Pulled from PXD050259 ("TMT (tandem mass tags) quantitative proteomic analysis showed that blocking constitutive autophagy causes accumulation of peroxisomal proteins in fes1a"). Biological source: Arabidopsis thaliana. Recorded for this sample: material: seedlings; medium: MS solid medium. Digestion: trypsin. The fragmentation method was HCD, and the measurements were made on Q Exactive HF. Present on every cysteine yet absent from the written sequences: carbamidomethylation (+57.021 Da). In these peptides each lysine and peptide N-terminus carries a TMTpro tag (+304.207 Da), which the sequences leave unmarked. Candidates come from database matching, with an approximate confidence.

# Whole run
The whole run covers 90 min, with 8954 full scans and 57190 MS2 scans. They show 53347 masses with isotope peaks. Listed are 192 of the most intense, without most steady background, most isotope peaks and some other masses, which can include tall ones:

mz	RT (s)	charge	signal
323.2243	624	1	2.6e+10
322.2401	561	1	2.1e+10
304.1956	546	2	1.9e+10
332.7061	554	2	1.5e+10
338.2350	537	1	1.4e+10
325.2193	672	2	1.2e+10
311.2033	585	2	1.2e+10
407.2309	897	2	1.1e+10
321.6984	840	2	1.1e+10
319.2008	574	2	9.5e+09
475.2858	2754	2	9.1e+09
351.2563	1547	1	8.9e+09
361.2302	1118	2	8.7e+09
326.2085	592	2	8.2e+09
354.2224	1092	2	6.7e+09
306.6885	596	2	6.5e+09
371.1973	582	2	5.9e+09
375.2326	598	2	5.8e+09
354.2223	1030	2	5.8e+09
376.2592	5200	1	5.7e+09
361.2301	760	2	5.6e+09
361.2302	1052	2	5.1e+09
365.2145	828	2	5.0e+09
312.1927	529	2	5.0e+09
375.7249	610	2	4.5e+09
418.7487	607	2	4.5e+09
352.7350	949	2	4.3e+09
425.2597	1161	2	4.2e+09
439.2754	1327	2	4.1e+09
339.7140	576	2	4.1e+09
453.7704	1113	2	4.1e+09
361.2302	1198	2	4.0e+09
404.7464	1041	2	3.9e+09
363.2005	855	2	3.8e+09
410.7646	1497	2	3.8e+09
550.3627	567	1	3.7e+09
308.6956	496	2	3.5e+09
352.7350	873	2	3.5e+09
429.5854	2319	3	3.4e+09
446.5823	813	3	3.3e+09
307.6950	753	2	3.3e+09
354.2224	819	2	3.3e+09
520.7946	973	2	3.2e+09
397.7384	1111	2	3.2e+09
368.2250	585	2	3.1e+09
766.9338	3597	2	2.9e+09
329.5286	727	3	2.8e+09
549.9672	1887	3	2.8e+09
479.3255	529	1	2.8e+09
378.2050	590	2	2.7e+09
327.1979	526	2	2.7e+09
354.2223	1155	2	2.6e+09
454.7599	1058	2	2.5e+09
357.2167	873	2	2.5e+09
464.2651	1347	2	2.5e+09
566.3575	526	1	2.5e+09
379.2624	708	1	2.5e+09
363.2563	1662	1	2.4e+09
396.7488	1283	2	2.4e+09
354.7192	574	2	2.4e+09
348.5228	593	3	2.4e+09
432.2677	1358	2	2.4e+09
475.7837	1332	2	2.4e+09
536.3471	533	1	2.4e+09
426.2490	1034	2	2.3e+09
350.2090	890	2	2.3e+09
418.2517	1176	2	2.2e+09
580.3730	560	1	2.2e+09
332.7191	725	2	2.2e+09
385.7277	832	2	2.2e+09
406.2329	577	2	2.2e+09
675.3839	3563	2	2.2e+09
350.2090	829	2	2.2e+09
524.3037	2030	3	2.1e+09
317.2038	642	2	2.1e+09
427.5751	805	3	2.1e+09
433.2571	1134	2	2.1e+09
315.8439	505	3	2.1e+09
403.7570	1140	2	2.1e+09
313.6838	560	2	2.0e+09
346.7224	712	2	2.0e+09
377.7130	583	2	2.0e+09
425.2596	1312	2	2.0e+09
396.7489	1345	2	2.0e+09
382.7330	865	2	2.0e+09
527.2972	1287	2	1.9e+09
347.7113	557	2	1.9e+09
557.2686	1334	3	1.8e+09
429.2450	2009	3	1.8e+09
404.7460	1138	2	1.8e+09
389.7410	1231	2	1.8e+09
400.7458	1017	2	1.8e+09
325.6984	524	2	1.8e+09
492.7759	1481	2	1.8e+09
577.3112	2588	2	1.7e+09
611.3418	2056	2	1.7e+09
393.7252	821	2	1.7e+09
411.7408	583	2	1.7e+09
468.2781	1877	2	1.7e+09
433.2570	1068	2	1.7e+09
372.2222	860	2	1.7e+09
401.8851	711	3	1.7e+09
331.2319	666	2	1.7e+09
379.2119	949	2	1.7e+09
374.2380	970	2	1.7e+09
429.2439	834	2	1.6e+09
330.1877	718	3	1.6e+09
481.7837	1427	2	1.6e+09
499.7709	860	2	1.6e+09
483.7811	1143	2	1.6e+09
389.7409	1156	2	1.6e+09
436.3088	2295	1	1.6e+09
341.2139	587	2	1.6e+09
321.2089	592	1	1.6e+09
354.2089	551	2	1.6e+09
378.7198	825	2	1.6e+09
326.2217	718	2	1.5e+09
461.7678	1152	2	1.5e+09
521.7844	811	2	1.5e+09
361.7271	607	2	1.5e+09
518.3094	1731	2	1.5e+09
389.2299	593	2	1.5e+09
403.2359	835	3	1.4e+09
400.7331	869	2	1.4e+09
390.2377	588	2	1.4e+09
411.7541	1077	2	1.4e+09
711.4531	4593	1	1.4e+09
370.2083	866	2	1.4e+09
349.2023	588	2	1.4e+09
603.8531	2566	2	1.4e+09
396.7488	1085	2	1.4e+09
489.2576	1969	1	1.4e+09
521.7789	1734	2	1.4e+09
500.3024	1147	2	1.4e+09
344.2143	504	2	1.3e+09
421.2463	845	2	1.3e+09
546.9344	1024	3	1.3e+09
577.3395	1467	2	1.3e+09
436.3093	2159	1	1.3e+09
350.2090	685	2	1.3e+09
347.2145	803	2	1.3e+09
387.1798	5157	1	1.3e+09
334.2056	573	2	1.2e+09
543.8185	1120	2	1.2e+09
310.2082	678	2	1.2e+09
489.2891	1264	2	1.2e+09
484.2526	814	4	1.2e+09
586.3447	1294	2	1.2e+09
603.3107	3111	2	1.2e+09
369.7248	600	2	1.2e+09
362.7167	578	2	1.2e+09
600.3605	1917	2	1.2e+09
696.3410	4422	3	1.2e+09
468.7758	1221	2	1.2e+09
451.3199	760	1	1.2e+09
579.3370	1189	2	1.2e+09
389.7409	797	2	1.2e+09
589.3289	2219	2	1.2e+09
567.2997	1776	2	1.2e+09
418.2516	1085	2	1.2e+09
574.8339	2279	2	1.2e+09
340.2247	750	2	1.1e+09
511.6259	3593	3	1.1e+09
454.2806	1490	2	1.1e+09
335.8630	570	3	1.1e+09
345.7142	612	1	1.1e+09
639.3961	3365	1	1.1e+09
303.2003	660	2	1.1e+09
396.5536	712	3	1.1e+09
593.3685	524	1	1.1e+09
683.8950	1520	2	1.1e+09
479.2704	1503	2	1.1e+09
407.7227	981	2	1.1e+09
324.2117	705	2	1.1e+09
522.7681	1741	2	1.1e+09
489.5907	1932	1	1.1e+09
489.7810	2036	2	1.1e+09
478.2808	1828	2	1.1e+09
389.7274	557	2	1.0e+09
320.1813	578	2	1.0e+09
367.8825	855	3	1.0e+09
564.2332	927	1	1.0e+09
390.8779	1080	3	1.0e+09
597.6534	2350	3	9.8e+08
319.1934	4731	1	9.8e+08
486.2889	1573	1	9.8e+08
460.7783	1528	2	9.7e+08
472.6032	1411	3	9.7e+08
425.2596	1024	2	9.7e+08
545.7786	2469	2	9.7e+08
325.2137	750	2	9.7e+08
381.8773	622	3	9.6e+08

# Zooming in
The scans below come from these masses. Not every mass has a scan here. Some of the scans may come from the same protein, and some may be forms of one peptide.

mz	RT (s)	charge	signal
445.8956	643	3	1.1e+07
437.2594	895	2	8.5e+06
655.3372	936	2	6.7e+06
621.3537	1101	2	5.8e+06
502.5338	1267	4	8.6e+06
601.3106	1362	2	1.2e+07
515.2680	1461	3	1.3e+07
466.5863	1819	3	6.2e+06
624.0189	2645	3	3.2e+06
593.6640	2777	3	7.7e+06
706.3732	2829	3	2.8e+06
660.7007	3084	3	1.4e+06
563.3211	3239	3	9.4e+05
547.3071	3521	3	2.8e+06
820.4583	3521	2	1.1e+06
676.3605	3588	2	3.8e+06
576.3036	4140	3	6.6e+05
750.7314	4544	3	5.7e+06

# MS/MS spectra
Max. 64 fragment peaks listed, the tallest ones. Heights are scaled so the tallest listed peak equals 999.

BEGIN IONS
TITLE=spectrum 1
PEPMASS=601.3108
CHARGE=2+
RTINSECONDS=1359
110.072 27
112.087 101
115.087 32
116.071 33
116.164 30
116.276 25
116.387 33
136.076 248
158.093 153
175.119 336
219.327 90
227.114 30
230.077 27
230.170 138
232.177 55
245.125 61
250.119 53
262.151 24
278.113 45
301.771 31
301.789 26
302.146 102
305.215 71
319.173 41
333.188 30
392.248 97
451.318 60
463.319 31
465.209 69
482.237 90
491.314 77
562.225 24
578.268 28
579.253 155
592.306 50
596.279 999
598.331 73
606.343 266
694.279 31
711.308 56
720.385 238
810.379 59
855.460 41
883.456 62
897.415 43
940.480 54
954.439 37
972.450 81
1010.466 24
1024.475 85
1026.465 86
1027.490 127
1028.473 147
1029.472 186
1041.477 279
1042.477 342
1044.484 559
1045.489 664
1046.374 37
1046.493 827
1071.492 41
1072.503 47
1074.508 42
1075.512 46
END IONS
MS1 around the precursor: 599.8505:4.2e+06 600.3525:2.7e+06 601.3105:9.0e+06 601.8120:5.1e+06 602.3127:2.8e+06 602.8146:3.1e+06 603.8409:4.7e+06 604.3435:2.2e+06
Peak annotations: imm(R-17) (112.087), imm(Y) (136.076), y1-17 (158.093), y1 (175.119), internal-DN (230.077), y2-17 (245.125), internal-NY-28 (250.119), y2 (262.151), internal-NY (278.113), y3-17 (302.146), tag ion (305.215), y3 (319.173), b1 (392.248), a2 (463.319), y4-17 (465.209), y4 (482.237), b2 (491.314), y5-18 (578.268), y5-17 (579.253), precursor-18^2 (592.306), y5 (596.279), b3 (606.343), y6-17 (694.279), y6 (711.308), b4 (720.385), y7 (810.379), a5 (855.460), b5 (883.456), b6 (940.480)
Call: SVDNYGSR (prob. 99%)

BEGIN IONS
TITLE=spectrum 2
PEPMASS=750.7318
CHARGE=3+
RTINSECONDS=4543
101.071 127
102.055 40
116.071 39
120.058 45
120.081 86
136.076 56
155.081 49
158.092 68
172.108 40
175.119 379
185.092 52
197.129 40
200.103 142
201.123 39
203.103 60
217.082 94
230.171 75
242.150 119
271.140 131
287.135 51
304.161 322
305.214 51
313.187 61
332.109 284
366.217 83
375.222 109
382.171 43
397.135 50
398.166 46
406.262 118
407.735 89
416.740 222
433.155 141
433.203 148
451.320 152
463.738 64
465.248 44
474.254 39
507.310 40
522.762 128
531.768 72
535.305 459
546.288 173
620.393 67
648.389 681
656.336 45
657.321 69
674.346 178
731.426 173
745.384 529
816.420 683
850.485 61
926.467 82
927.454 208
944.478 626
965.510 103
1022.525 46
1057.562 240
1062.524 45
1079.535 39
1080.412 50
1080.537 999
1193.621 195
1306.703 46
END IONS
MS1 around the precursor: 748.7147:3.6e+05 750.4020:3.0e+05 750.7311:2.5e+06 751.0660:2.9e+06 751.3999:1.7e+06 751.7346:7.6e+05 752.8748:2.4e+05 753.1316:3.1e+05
Peak annotations: imm(Q) (101.071), imm(E) (102.055), y1-17 (158.092), internal-QA-28 (172.108), y1 (175.119), internal-TT-18 (185.092), internal-QA (200.103), internal-TT (203.103), internal-TD (217.082), internal-LQ (242.150), internal-QAA (271.140), y2-17 (287.135), y2 (304.161), tag ion (305.214), internal-LQA (313.187), internal-TDD (332.109), b1 (406.262), internal-TTDD (433.155), y3 (433.203), y8-18^2 (463.738), a2 (507.310), b2 (535.305), y4 (546.288), a3 (620.393), b3 (648.389), y5-18 (656.336), y5-17 (657.321), y5 (674.346), b4-18 (731.426), y6 (745.384), y7 (816.420), b5 (850.485), y8-18 (926.467), y8-17 (927.454), y8 (944.478), b6 (965.510), y9 (1057.562), b7-18 (1062.524), b7 (1080.537), b8 (1193.621), b9 (1306.703)
Call: TELTTDDLLQAAQIEER (prob. 99%)

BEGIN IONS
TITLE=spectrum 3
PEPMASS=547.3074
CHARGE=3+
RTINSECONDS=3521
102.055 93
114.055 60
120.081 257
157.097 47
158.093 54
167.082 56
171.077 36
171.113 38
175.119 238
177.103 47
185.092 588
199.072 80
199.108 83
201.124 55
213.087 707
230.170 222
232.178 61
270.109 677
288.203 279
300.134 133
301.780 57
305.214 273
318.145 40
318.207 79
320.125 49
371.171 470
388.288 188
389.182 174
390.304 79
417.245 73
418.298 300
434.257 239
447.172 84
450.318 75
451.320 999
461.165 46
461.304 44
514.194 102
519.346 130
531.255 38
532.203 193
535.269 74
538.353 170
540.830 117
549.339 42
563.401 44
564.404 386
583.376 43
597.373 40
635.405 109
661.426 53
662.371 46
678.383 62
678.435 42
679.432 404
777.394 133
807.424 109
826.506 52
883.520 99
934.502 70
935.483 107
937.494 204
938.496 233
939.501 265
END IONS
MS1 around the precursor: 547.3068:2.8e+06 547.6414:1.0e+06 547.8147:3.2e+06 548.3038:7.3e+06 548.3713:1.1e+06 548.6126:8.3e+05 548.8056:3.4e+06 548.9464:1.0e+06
Peak annotations: imm(E) (102.055), tag ion (305.214), y3^2 (318.207), b1 (434.257), y1 (451.320), a2 (519.346), y2 (538.353), y3 (635.405), b3 (662.371), b4 (777.394)
Call: ELDDLDPSK (prob. 98%)

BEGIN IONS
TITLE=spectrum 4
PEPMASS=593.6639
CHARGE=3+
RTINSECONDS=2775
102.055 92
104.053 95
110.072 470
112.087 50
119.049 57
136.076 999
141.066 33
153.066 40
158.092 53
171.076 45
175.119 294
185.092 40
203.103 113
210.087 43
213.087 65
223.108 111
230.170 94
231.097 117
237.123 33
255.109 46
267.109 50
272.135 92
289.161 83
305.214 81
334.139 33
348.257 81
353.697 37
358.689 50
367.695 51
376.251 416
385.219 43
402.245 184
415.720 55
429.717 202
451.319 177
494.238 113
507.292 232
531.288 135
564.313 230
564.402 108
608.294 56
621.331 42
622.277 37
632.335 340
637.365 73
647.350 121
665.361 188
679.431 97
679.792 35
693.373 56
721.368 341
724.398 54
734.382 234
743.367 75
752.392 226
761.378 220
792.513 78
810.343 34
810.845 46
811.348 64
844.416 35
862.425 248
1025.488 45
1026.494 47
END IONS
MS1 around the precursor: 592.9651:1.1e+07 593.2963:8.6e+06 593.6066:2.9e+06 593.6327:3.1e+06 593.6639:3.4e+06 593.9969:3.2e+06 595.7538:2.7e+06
Peak annotations: imm(E) (102.055), imm(H) (110.072), tag ion (305.214), a1 (348.257), b1 (376.251), b5^2 (429.717), y1 (451.319), b6^2 (494.238), y2 (564.402), b8^2 (608.294), y3 (679.431), a4 (693.373), b4 (721.368), y4 (792.513)
Call: ASEEHELDLK (prob. 99%)

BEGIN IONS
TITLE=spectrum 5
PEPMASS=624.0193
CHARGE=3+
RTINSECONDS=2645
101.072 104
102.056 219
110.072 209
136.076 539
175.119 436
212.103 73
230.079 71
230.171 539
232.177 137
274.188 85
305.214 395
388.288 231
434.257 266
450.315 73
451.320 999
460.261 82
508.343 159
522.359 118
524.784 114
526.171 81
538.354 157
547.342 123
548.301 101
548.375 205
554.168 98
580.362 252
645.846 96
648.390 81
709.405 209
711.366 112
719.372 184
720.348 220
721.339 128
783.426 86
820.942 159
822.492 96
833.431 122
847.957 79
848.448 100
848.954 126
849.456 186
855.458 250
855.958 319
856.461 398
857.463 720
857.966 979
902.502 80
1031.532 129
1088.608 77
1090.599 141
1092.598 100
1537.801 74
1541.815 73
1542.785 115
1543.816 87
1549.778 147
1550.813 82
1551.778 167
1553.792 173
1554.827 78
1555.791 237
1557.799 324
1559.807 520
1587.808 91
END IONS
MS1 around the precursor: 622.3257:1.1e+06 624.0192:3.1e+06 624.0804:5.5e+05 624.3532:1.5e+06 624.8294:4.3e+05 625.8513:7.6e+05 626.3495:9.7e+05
Peak annotations: imm(E) (102.056), tag ion (305.214), b1 (434.257), y1 (451.320), b5^2 (460.261), b6^2 (524.784), b2 (547.342), y2 (580.362), b8^2 (645.846), b3 (648.390), y3 (709.405), y4 (822.492), b6-17 (1031.532)
Call: EITRDEIEEK (prob. 99%)

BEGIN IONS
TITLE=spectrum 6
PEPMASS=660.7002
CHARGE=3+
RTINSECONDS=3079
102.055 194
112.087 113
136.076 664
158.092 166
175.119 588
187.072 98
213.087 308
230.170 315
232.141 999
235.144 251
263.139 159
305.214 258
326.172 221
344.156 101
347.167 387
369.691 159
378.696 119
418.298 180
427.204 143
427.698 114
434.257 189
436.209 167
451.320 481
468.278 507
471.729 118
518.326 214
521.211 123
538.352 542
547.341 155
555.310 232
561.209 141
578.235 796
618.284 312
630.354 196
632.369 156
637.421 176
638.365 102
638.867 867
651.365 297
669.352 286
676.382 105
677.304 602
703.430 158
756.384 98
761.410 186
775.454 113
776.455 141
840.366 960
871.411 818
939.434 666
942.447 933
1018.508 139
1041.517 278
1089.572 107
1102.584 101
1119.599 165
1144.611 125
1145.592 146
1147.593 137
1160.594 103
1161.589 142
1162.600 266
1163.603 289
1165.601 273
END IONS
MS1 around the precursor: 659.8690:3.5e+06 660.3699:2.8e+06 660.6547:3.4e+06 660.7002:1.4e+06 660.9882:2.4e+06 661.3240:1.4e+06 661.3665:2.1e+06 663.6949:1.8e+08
Peak annotations: imm(E) (102.055), tag ion (305.214), y1 (451.320), b3 (518.326), y2 (538.352), b5 (632.369), y3 (637.421), b6 (761.410), b8 (1018.508)
Call: GGVGGEQEPDLVSK (prob. 90%)
Likely co-fragmented peptide: YSNSDAVVYVGCGER (3+, m/z 660.65): y1 (175.119), y4 (521.211), b2 (555.310), y5 (578.235), b3 (669.352), y6 (677.304), b4 (756.384), y7 (840.366), b5 (871.411), y8 (939.434), b6 (942.447), b7 (1041.517)

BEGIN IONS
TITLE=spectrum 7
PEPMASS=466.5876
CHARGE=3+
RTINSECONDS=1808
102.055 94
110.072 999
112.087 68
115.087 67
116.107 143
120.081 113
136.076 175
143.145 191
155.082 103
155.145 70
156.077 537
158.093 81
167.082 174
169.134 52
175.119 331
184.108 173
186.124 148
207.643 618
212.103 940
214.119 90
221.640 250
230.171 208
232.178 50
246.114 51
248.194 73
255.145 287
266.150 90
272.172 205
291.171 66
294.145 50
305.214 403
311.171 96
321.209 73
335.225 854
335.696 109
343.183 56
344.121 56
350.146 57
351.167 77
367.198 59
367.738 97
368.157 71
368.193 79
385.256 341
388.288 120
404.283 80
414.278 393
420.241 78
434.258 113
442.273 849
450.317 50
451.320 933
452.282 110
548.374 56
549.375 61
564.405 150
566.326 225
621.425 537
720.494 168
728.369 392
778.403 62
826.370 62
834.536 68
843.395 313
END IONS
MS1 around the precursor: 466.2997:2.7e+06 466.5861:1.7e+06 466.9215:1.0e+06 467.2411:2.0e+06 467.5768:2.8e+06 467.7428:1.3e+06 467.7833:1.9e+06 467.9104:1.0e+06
Peak annotations: imm(E) (102.055), imm(H) (110.072), imm(R-17) (112.087), y1-17 (158.093), y1 (175.119), y3^2 (186.124), b1^2 (221.640), y2-17 (255.145), y2 (272.172), tag ion (305.214), b3^2 (335.696), a1 (414.278), b1 (442.273)
Call: HEVPEMVPR (prob. 35%)

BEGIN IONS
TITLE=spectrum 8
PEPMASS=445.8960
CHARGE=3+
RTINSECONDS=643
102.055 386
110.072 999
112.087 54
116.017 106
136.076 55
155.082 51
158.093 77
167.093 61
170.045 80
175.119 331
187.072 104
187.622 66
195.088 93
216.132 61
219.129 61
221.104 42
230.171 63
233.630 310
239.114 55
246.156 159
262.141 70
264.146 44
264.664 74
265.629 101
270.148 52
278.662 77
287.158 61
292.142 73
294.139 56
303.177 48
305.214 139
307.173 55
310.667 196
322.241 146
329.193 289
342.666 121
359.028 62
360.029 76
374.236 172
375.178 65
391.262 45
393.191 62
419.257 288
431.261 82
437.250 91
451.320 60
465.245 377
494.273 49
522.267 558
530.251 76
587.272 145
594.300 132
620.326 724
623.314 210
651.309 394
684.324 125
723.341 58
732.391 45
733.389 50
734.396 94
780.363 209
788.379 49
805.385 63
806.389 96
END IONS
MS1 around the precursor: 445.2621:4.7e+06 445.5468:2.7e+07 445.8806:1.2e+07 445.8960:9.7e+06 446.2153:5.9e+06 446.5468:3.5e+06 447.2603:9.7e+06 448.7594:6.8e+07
Peak annotations: imm(E) (102.055), imm(H) (110.072), imm(R-17) (112.087), imm(Y) (136.076), y1-17 (158.093), y1 (175.119), b2-17^2 (270.148), b2^2 (278.662), y2 (303.177), tag ion (305.214), b3^2 (307.173), a1 (391.262), b1 (419.257), y4 (594.300), y5 (723.341), y6 (780.363)
Call: NHGEYQQR (prob. 99%)

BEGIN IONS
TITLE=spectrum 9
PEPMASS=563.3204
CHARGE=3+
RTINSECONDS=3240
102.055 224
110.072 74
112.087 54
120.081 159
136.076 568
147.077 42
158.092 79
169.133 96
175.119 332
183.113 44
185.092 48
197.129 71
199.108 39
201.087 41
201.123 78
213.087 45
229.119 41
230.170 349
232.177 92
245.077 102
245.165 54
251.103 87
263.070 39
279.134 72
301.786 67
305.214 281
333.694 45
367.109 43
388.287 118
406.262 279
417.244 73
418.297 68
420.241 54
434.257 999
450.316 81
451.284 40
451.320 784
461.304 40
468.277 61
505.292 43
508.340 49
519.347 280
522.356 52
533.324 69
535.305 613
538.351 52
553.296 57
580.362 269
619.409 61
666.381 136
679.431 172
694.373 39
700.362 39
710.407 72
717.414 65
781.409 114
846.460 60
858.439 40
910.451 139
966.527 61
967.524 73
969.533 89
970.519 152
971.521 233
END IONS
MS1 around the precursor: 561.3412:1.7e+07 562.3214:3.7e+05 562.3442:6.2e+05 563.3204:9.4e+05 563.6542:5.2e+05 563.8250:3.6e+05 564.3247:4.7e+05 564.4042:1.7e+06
Peak annotations: imm(E) (102.055), tag ion (305.214), b1 (406.262), y1 (451.320), b2 (519.347), y2 (580.362), b3 (666.381), y3 (679.431), b4-64 (717.414), b4 (781.409), b5 (910.451)
Call: TLM[Oxidation]DEVVEK (prob. 99%)

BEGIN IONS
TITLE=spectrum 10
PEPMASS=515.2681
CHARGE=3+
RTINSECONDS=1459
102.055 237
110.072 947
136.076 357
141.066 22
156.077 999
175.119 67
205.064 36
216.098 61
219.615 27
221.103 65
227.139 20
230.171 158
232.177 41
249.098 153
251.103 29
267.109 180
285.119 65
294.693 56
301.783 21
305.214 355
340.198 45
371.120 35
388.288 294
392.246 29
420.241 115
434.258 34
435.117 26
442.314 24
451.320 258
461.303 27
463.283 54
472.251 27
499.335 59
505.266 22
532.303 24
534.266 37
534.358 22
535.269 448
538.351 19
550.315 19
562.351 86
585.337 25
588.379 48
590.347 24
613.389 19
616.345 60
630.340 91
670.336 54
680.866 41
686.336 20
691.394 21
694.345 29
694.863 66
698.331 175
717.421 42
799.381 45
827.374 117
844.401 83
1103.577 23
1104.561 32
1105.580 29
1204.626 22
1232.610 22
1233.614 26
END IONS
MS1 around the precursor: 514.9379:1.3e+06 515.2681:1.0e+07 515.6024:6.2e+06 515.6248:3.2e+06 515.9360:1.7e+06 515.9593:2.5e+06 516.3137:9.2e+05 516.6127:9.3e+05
Peak annotations: imm(E) (102.055), imm(H) (110.072), imm(Y) (136.076), y1 (156.077), y2-18 (267.109), y2 (285.119), tag ion (305.214), a1 (392.246), b1 (420.241), y5^2 (505.266), internal-EK-28 (534.358), b2 (535.269), internal-EK (562.351), b5^2 (630.340), a3 (670.336), internal-EKE (691.394), b6^2 (694.863), b3 (698.331), y3 (717.421), a4 (799.381), b4 (827.374)
Call: DDYEKEH (prob. 99%)

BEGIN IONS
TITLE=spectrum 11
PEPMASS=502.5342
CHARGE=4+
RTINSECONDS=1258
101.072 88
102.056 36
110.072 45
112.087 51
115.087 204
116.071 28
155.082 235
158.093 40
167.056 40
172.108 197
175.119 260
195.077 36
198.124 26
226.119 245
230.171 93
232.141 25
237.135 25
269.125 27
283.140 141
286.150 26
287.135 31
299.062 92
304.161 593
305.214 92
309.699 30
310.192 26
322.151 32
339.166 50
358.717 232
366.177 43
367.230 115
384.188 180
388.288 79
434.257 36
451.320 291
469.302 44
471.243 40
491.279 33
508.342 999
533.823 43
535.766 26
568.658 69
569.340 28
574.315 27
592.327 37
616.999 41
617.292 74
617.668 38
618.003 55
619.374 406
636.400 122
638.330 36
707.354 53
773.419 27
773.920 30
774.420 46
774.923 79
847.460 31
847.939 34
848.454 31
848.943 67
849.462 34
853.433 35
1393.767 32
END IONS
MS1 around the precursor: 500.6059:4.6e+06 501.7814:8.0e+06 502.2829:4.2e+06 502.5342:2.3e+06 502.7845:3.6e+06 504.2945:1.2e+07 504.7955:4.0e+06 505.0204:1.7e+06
Peak annotations: imm(E) (102.056), imm(R-17) (112.087), y1-17 (158.093), y1 (175.119), y2-18 (286.150), y2-17 (287.135), y2 (304.161), tag ion (305.214), b3^2 (469.302), y8^2 (471.243), b4^2 (533.823), y9^2 (535.766), b10^3 (568.658), b5^2 (569.340), y5 (617.292)
Call: KAEEAPRPTDER (prob. 99%)

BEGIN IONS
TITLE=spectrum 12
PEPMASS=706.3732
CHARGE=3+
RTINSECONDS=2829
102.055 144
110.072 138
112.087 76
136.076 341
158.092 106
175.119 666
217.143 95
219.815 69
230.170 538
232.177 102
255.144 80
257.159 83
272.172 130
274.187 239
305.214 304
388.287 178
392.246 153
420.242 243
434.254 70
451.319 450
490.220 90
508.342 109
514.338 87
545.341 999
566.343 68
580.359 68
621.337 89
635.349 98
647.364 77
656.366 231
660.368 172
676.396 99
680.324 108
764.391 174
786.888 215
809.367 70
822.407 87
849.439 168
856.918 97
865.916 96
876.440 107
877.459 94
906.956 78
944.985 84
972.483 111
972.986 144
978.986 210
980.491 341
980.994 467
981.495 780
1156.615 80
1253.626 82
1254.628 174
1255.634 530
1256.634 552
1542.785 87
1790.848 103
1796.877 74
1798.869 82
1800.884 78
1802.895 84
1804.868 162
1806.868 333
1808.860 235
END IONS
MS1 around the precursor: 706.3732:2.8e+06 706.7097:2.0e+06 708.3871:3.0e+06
Peak annotations: imm(E) (102.055), imm(R-17) (112.087), y1-17 (158.092), y1 (175.119), y2-17 (257.159), y2 (274.187), tag ion (305.214), a1 (392.246), b1 (420.242), y5 (545.341), b5^2 (621.337), y6 (660.368), b3 (680.324), b8^2 (786.888), b4 (809.367), b9^2 (822.407), y12^2 (849.439), b10-18^2 (856.918), b10^2 (865.916), y8 (876.440)
Call: DMEEKSEDASLVR (prob. 99%)

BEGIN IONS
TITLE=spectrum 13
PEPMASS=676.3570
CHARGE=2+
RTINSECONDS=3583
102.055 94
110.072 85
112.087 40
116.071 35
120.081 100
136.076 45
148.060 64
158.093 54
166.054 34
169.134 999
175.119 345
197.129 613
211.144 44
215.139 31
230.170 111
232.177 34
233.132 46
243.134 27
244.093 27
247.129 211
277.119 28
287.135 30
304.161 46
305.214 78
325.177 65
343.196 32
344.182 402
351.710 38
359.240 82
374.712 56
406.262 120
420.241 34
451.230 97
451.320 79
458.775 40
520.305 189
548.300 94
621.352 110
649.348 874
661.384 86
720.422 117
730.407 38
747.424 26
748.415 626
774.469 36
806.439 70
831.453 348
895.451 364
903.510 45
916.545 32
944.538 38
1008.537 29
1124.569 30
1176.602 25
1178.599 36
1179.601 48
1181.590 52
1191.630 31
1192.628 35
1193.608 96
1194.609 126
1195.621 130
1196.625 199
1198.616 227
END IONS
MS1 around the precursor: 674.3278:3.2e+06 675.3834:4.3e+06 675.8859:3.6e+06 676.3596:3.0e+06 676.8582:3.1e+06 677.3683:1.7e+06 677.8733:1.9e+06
Peak annotations: imm(E) (102.055), y1 (148.060), y2 (247.129), tag ion (305.214), y3 (344.182), b1 (406.262), b2 (520.305), a3 (621.352), b3 (649.348), a4 (720.422), b4-18 (730.407), b4 (748.415), b5-64 (831.453), b5 (895.451), b6-64 (944.538), b6 (1008.537)
Call: TNEVM[Oxidation]IPVE (prob. 99%)

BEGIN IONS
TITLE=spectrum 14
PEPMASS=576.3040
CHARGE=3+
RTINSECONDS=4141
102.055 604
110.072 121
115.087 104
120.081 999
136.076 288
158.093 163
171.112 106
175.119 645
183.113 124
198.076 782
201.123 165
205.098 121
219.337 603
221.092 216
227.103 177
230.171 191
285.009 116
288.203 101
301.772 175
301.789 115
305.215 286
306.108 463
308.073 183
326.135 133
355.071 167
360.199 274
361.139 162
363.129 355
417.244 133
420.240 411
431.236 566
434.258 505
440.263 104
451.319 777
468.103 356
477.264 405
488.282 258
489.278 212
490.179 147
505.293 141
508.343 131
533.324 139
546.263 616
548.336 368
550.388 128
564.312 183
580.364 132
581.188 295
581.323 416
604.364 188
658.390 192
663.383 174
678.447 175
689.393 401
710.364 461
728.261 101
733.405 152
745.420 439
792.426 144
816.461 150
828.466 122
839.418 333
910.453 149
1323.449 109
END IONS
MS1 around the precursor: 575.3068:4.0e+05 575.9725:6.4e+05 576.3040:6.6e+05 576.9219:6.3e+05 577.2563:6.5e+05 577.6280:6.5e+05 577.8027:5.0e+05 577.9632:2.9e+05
Peak annotations: imm(E) (102.055), imm(F) (120.081), y1-17 (158.093), y1 (175.119), tag ion (305.215), y3 (417.244), b1 (434.258), y4 (488.282), b2 (581.323), y6 (658.390), b3 (710.364), y7 (745.420), y8 (816.461), b4 (839.418), b5 (910.453)
Call: EFEEAASGIALER selected as M+1 (prob. 99%)

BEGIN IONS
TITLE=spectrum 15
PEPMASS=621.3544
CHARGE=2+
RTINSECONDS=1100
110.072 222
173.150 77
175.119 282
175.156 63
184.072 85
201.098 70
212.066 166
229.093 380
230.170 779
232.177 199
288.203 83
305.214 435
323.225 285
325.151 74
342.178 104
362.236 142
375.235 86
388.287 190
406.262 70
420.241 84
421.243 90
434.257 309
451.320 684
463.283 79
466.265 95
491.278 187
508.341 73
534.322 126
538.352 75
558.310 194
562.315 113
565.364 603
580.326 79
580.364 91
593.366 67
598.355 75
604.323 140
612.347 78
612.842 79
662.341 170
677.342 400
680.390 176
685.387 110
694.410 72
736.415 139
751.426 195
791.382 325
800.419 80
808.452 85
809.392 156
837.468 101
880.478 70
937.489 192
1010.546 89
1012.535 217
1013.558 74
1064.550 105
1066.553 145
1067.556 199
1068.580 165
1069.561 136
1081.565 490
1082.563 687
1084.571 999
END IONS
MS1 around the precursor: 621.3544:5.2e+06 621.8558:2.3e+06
Peak annotations: tag ion (305.214), a1 (406.262), b1 (434.257), y1 (451.320), a2 (463.283), b2 (491.278), y2 (508.341), y3 (565.364), precursor-18^2 (612.347), precursor-17^2 (612.842), b4 (677.342), y4 (694.410), y5 (751.426), b6 (791.382), y6 (808.452)
Call: EGGEGGK (prob. 99%)

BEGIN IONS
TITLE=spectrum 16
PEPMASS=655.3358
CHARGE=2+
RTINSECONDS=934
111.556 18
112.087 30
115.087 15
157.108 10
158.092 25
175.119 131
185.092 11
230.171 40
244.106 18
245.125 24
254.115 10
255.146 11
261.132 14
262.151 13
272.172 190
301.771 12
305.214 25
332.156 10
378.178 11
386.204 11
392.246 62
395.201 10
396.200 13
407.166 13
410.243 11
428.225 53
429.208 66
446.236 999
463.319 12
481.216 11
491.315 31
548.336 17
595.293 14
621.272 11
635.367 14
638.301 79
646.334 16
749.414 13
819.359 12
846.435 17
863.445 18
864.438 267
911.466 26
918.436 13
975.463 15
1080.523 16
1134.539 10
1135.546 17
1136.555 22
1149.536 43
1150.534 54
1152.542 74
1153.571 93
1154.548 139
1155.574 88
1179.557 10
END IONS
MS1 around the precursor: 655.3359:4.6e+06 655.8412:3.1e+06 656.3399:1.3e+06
Peak annotations: imm(R-17) (112.087), y1-18 (157.108), y1-17 (158.092), y1 (175.119), internal-PS (185.092), y2-17 (245.125), y2 (262.151), tag ion (305.214), y3-17 (332.156), b1 (392.246), y4-18 (428.225), y4-17 (429.208), y4 (446.236), a2 (463.319), b2 (491.315), b3 (548.336), b4 (635.367), precursor-18^2 (646.334), b5 (749.414), y8 (819.359), b6-18 (846.435), b6 (864.438), y9 (918.436), b9 (1135.546), b9 M+1 (1136.555)
Call: SVGSNDPSSR (prob. 99%)

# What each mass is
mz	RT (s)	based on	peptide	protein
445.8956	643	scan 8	NHGEYQQR	LARP6B
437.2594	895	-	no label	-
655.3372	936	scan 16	SVGSNDPSSR	Glycosyltransferase (A0A7G2E7F0)
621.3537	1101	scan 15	EGGEGGK	SOUL heme-binding family protein (A0A5S9X4Z9)
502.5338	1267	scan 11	KAEEAPRPTDER	SOUL heme-binding family protein (A0A5S9X4Z9)
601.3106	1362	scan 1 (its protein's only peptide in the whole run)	SVDNYGSR	EPSIN2 (rests on one peptide)
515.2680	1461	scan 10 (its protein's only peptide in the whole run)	DDYEKEH	Transmembrane protein (Q8VZT9) (rests on one peptide)
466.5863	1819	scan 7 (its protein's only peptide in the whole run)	HEVPEMVPR (only a guess)	WRKY42, if the peptide is right (rests on one peptide)
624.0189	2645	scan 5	EITRDEIEEK	Glycosyltransferase (A0A7G2E7F0)
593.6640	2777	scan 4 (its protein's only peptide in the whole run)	ASEEHELDLK	LON2 (rests on one peptide)
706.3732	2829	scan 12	DMEEKSEDASLVR	a variant or close relative of GYRA
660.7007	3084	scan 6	GGVGGEQEPDLVSK	LARP6B
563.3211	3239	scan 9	TLM[Oxidation]DEVVEK	FTSHI2
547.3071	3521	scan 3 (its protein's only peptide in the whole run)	ELDDLDPSK	MAIL1 (rests on one peptide)
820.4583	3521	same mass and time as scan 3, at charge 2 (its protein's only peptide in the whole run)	ELDDLDPSK	MAIL1 (rests on one peptide)
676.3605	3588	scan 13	TNEVM[Oxidation]IPVE	SOUL heme-binding family protein (A0A5S9X4Z9)
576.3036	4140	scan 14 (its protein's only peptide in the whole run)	EFEEAASGIALER selected as M+1	MAIL1 (rests on one peptide)
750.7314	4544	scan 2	TELTTDDLLQAAQIEER	FTSHI2

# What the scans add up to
- Scans 2 and 9: 2 peptides of Probable inactive ATP-dependent zinc metalloprotease FTSHI 2, chloroplastic (FTSHI2, A8MPR5). These scans cover residues 636-652 and 812-820 of its 876 residues.
- Scans 3 and 14: 2 peptides of Protein MAIN-LIKE 1 (MAIL1, Q9SK32). These scans cover residues 289-297 and 432-444 of its 509 residues.
- Scans 5 and 16: 2 peptides of Glycosyltransferase (AT9943_LOCUS5537, A0A7G2E7F0). These scans cover residues 93-102 and 562-571 of its 1569 residues.
- Scans 6 and 8: 2 peptides of La-related protein 6B (LARP6B, O80567). These scans cover residues 136-157 of its 545 residues.
- Scans 11, 13 and 15: 3 peptides of SOUL heme-binding family protein (C24_LOCUS10103, A0A5S9X4Z9). These scans cover residues 121-127, 142-153 and 216-224 of its 224 residues.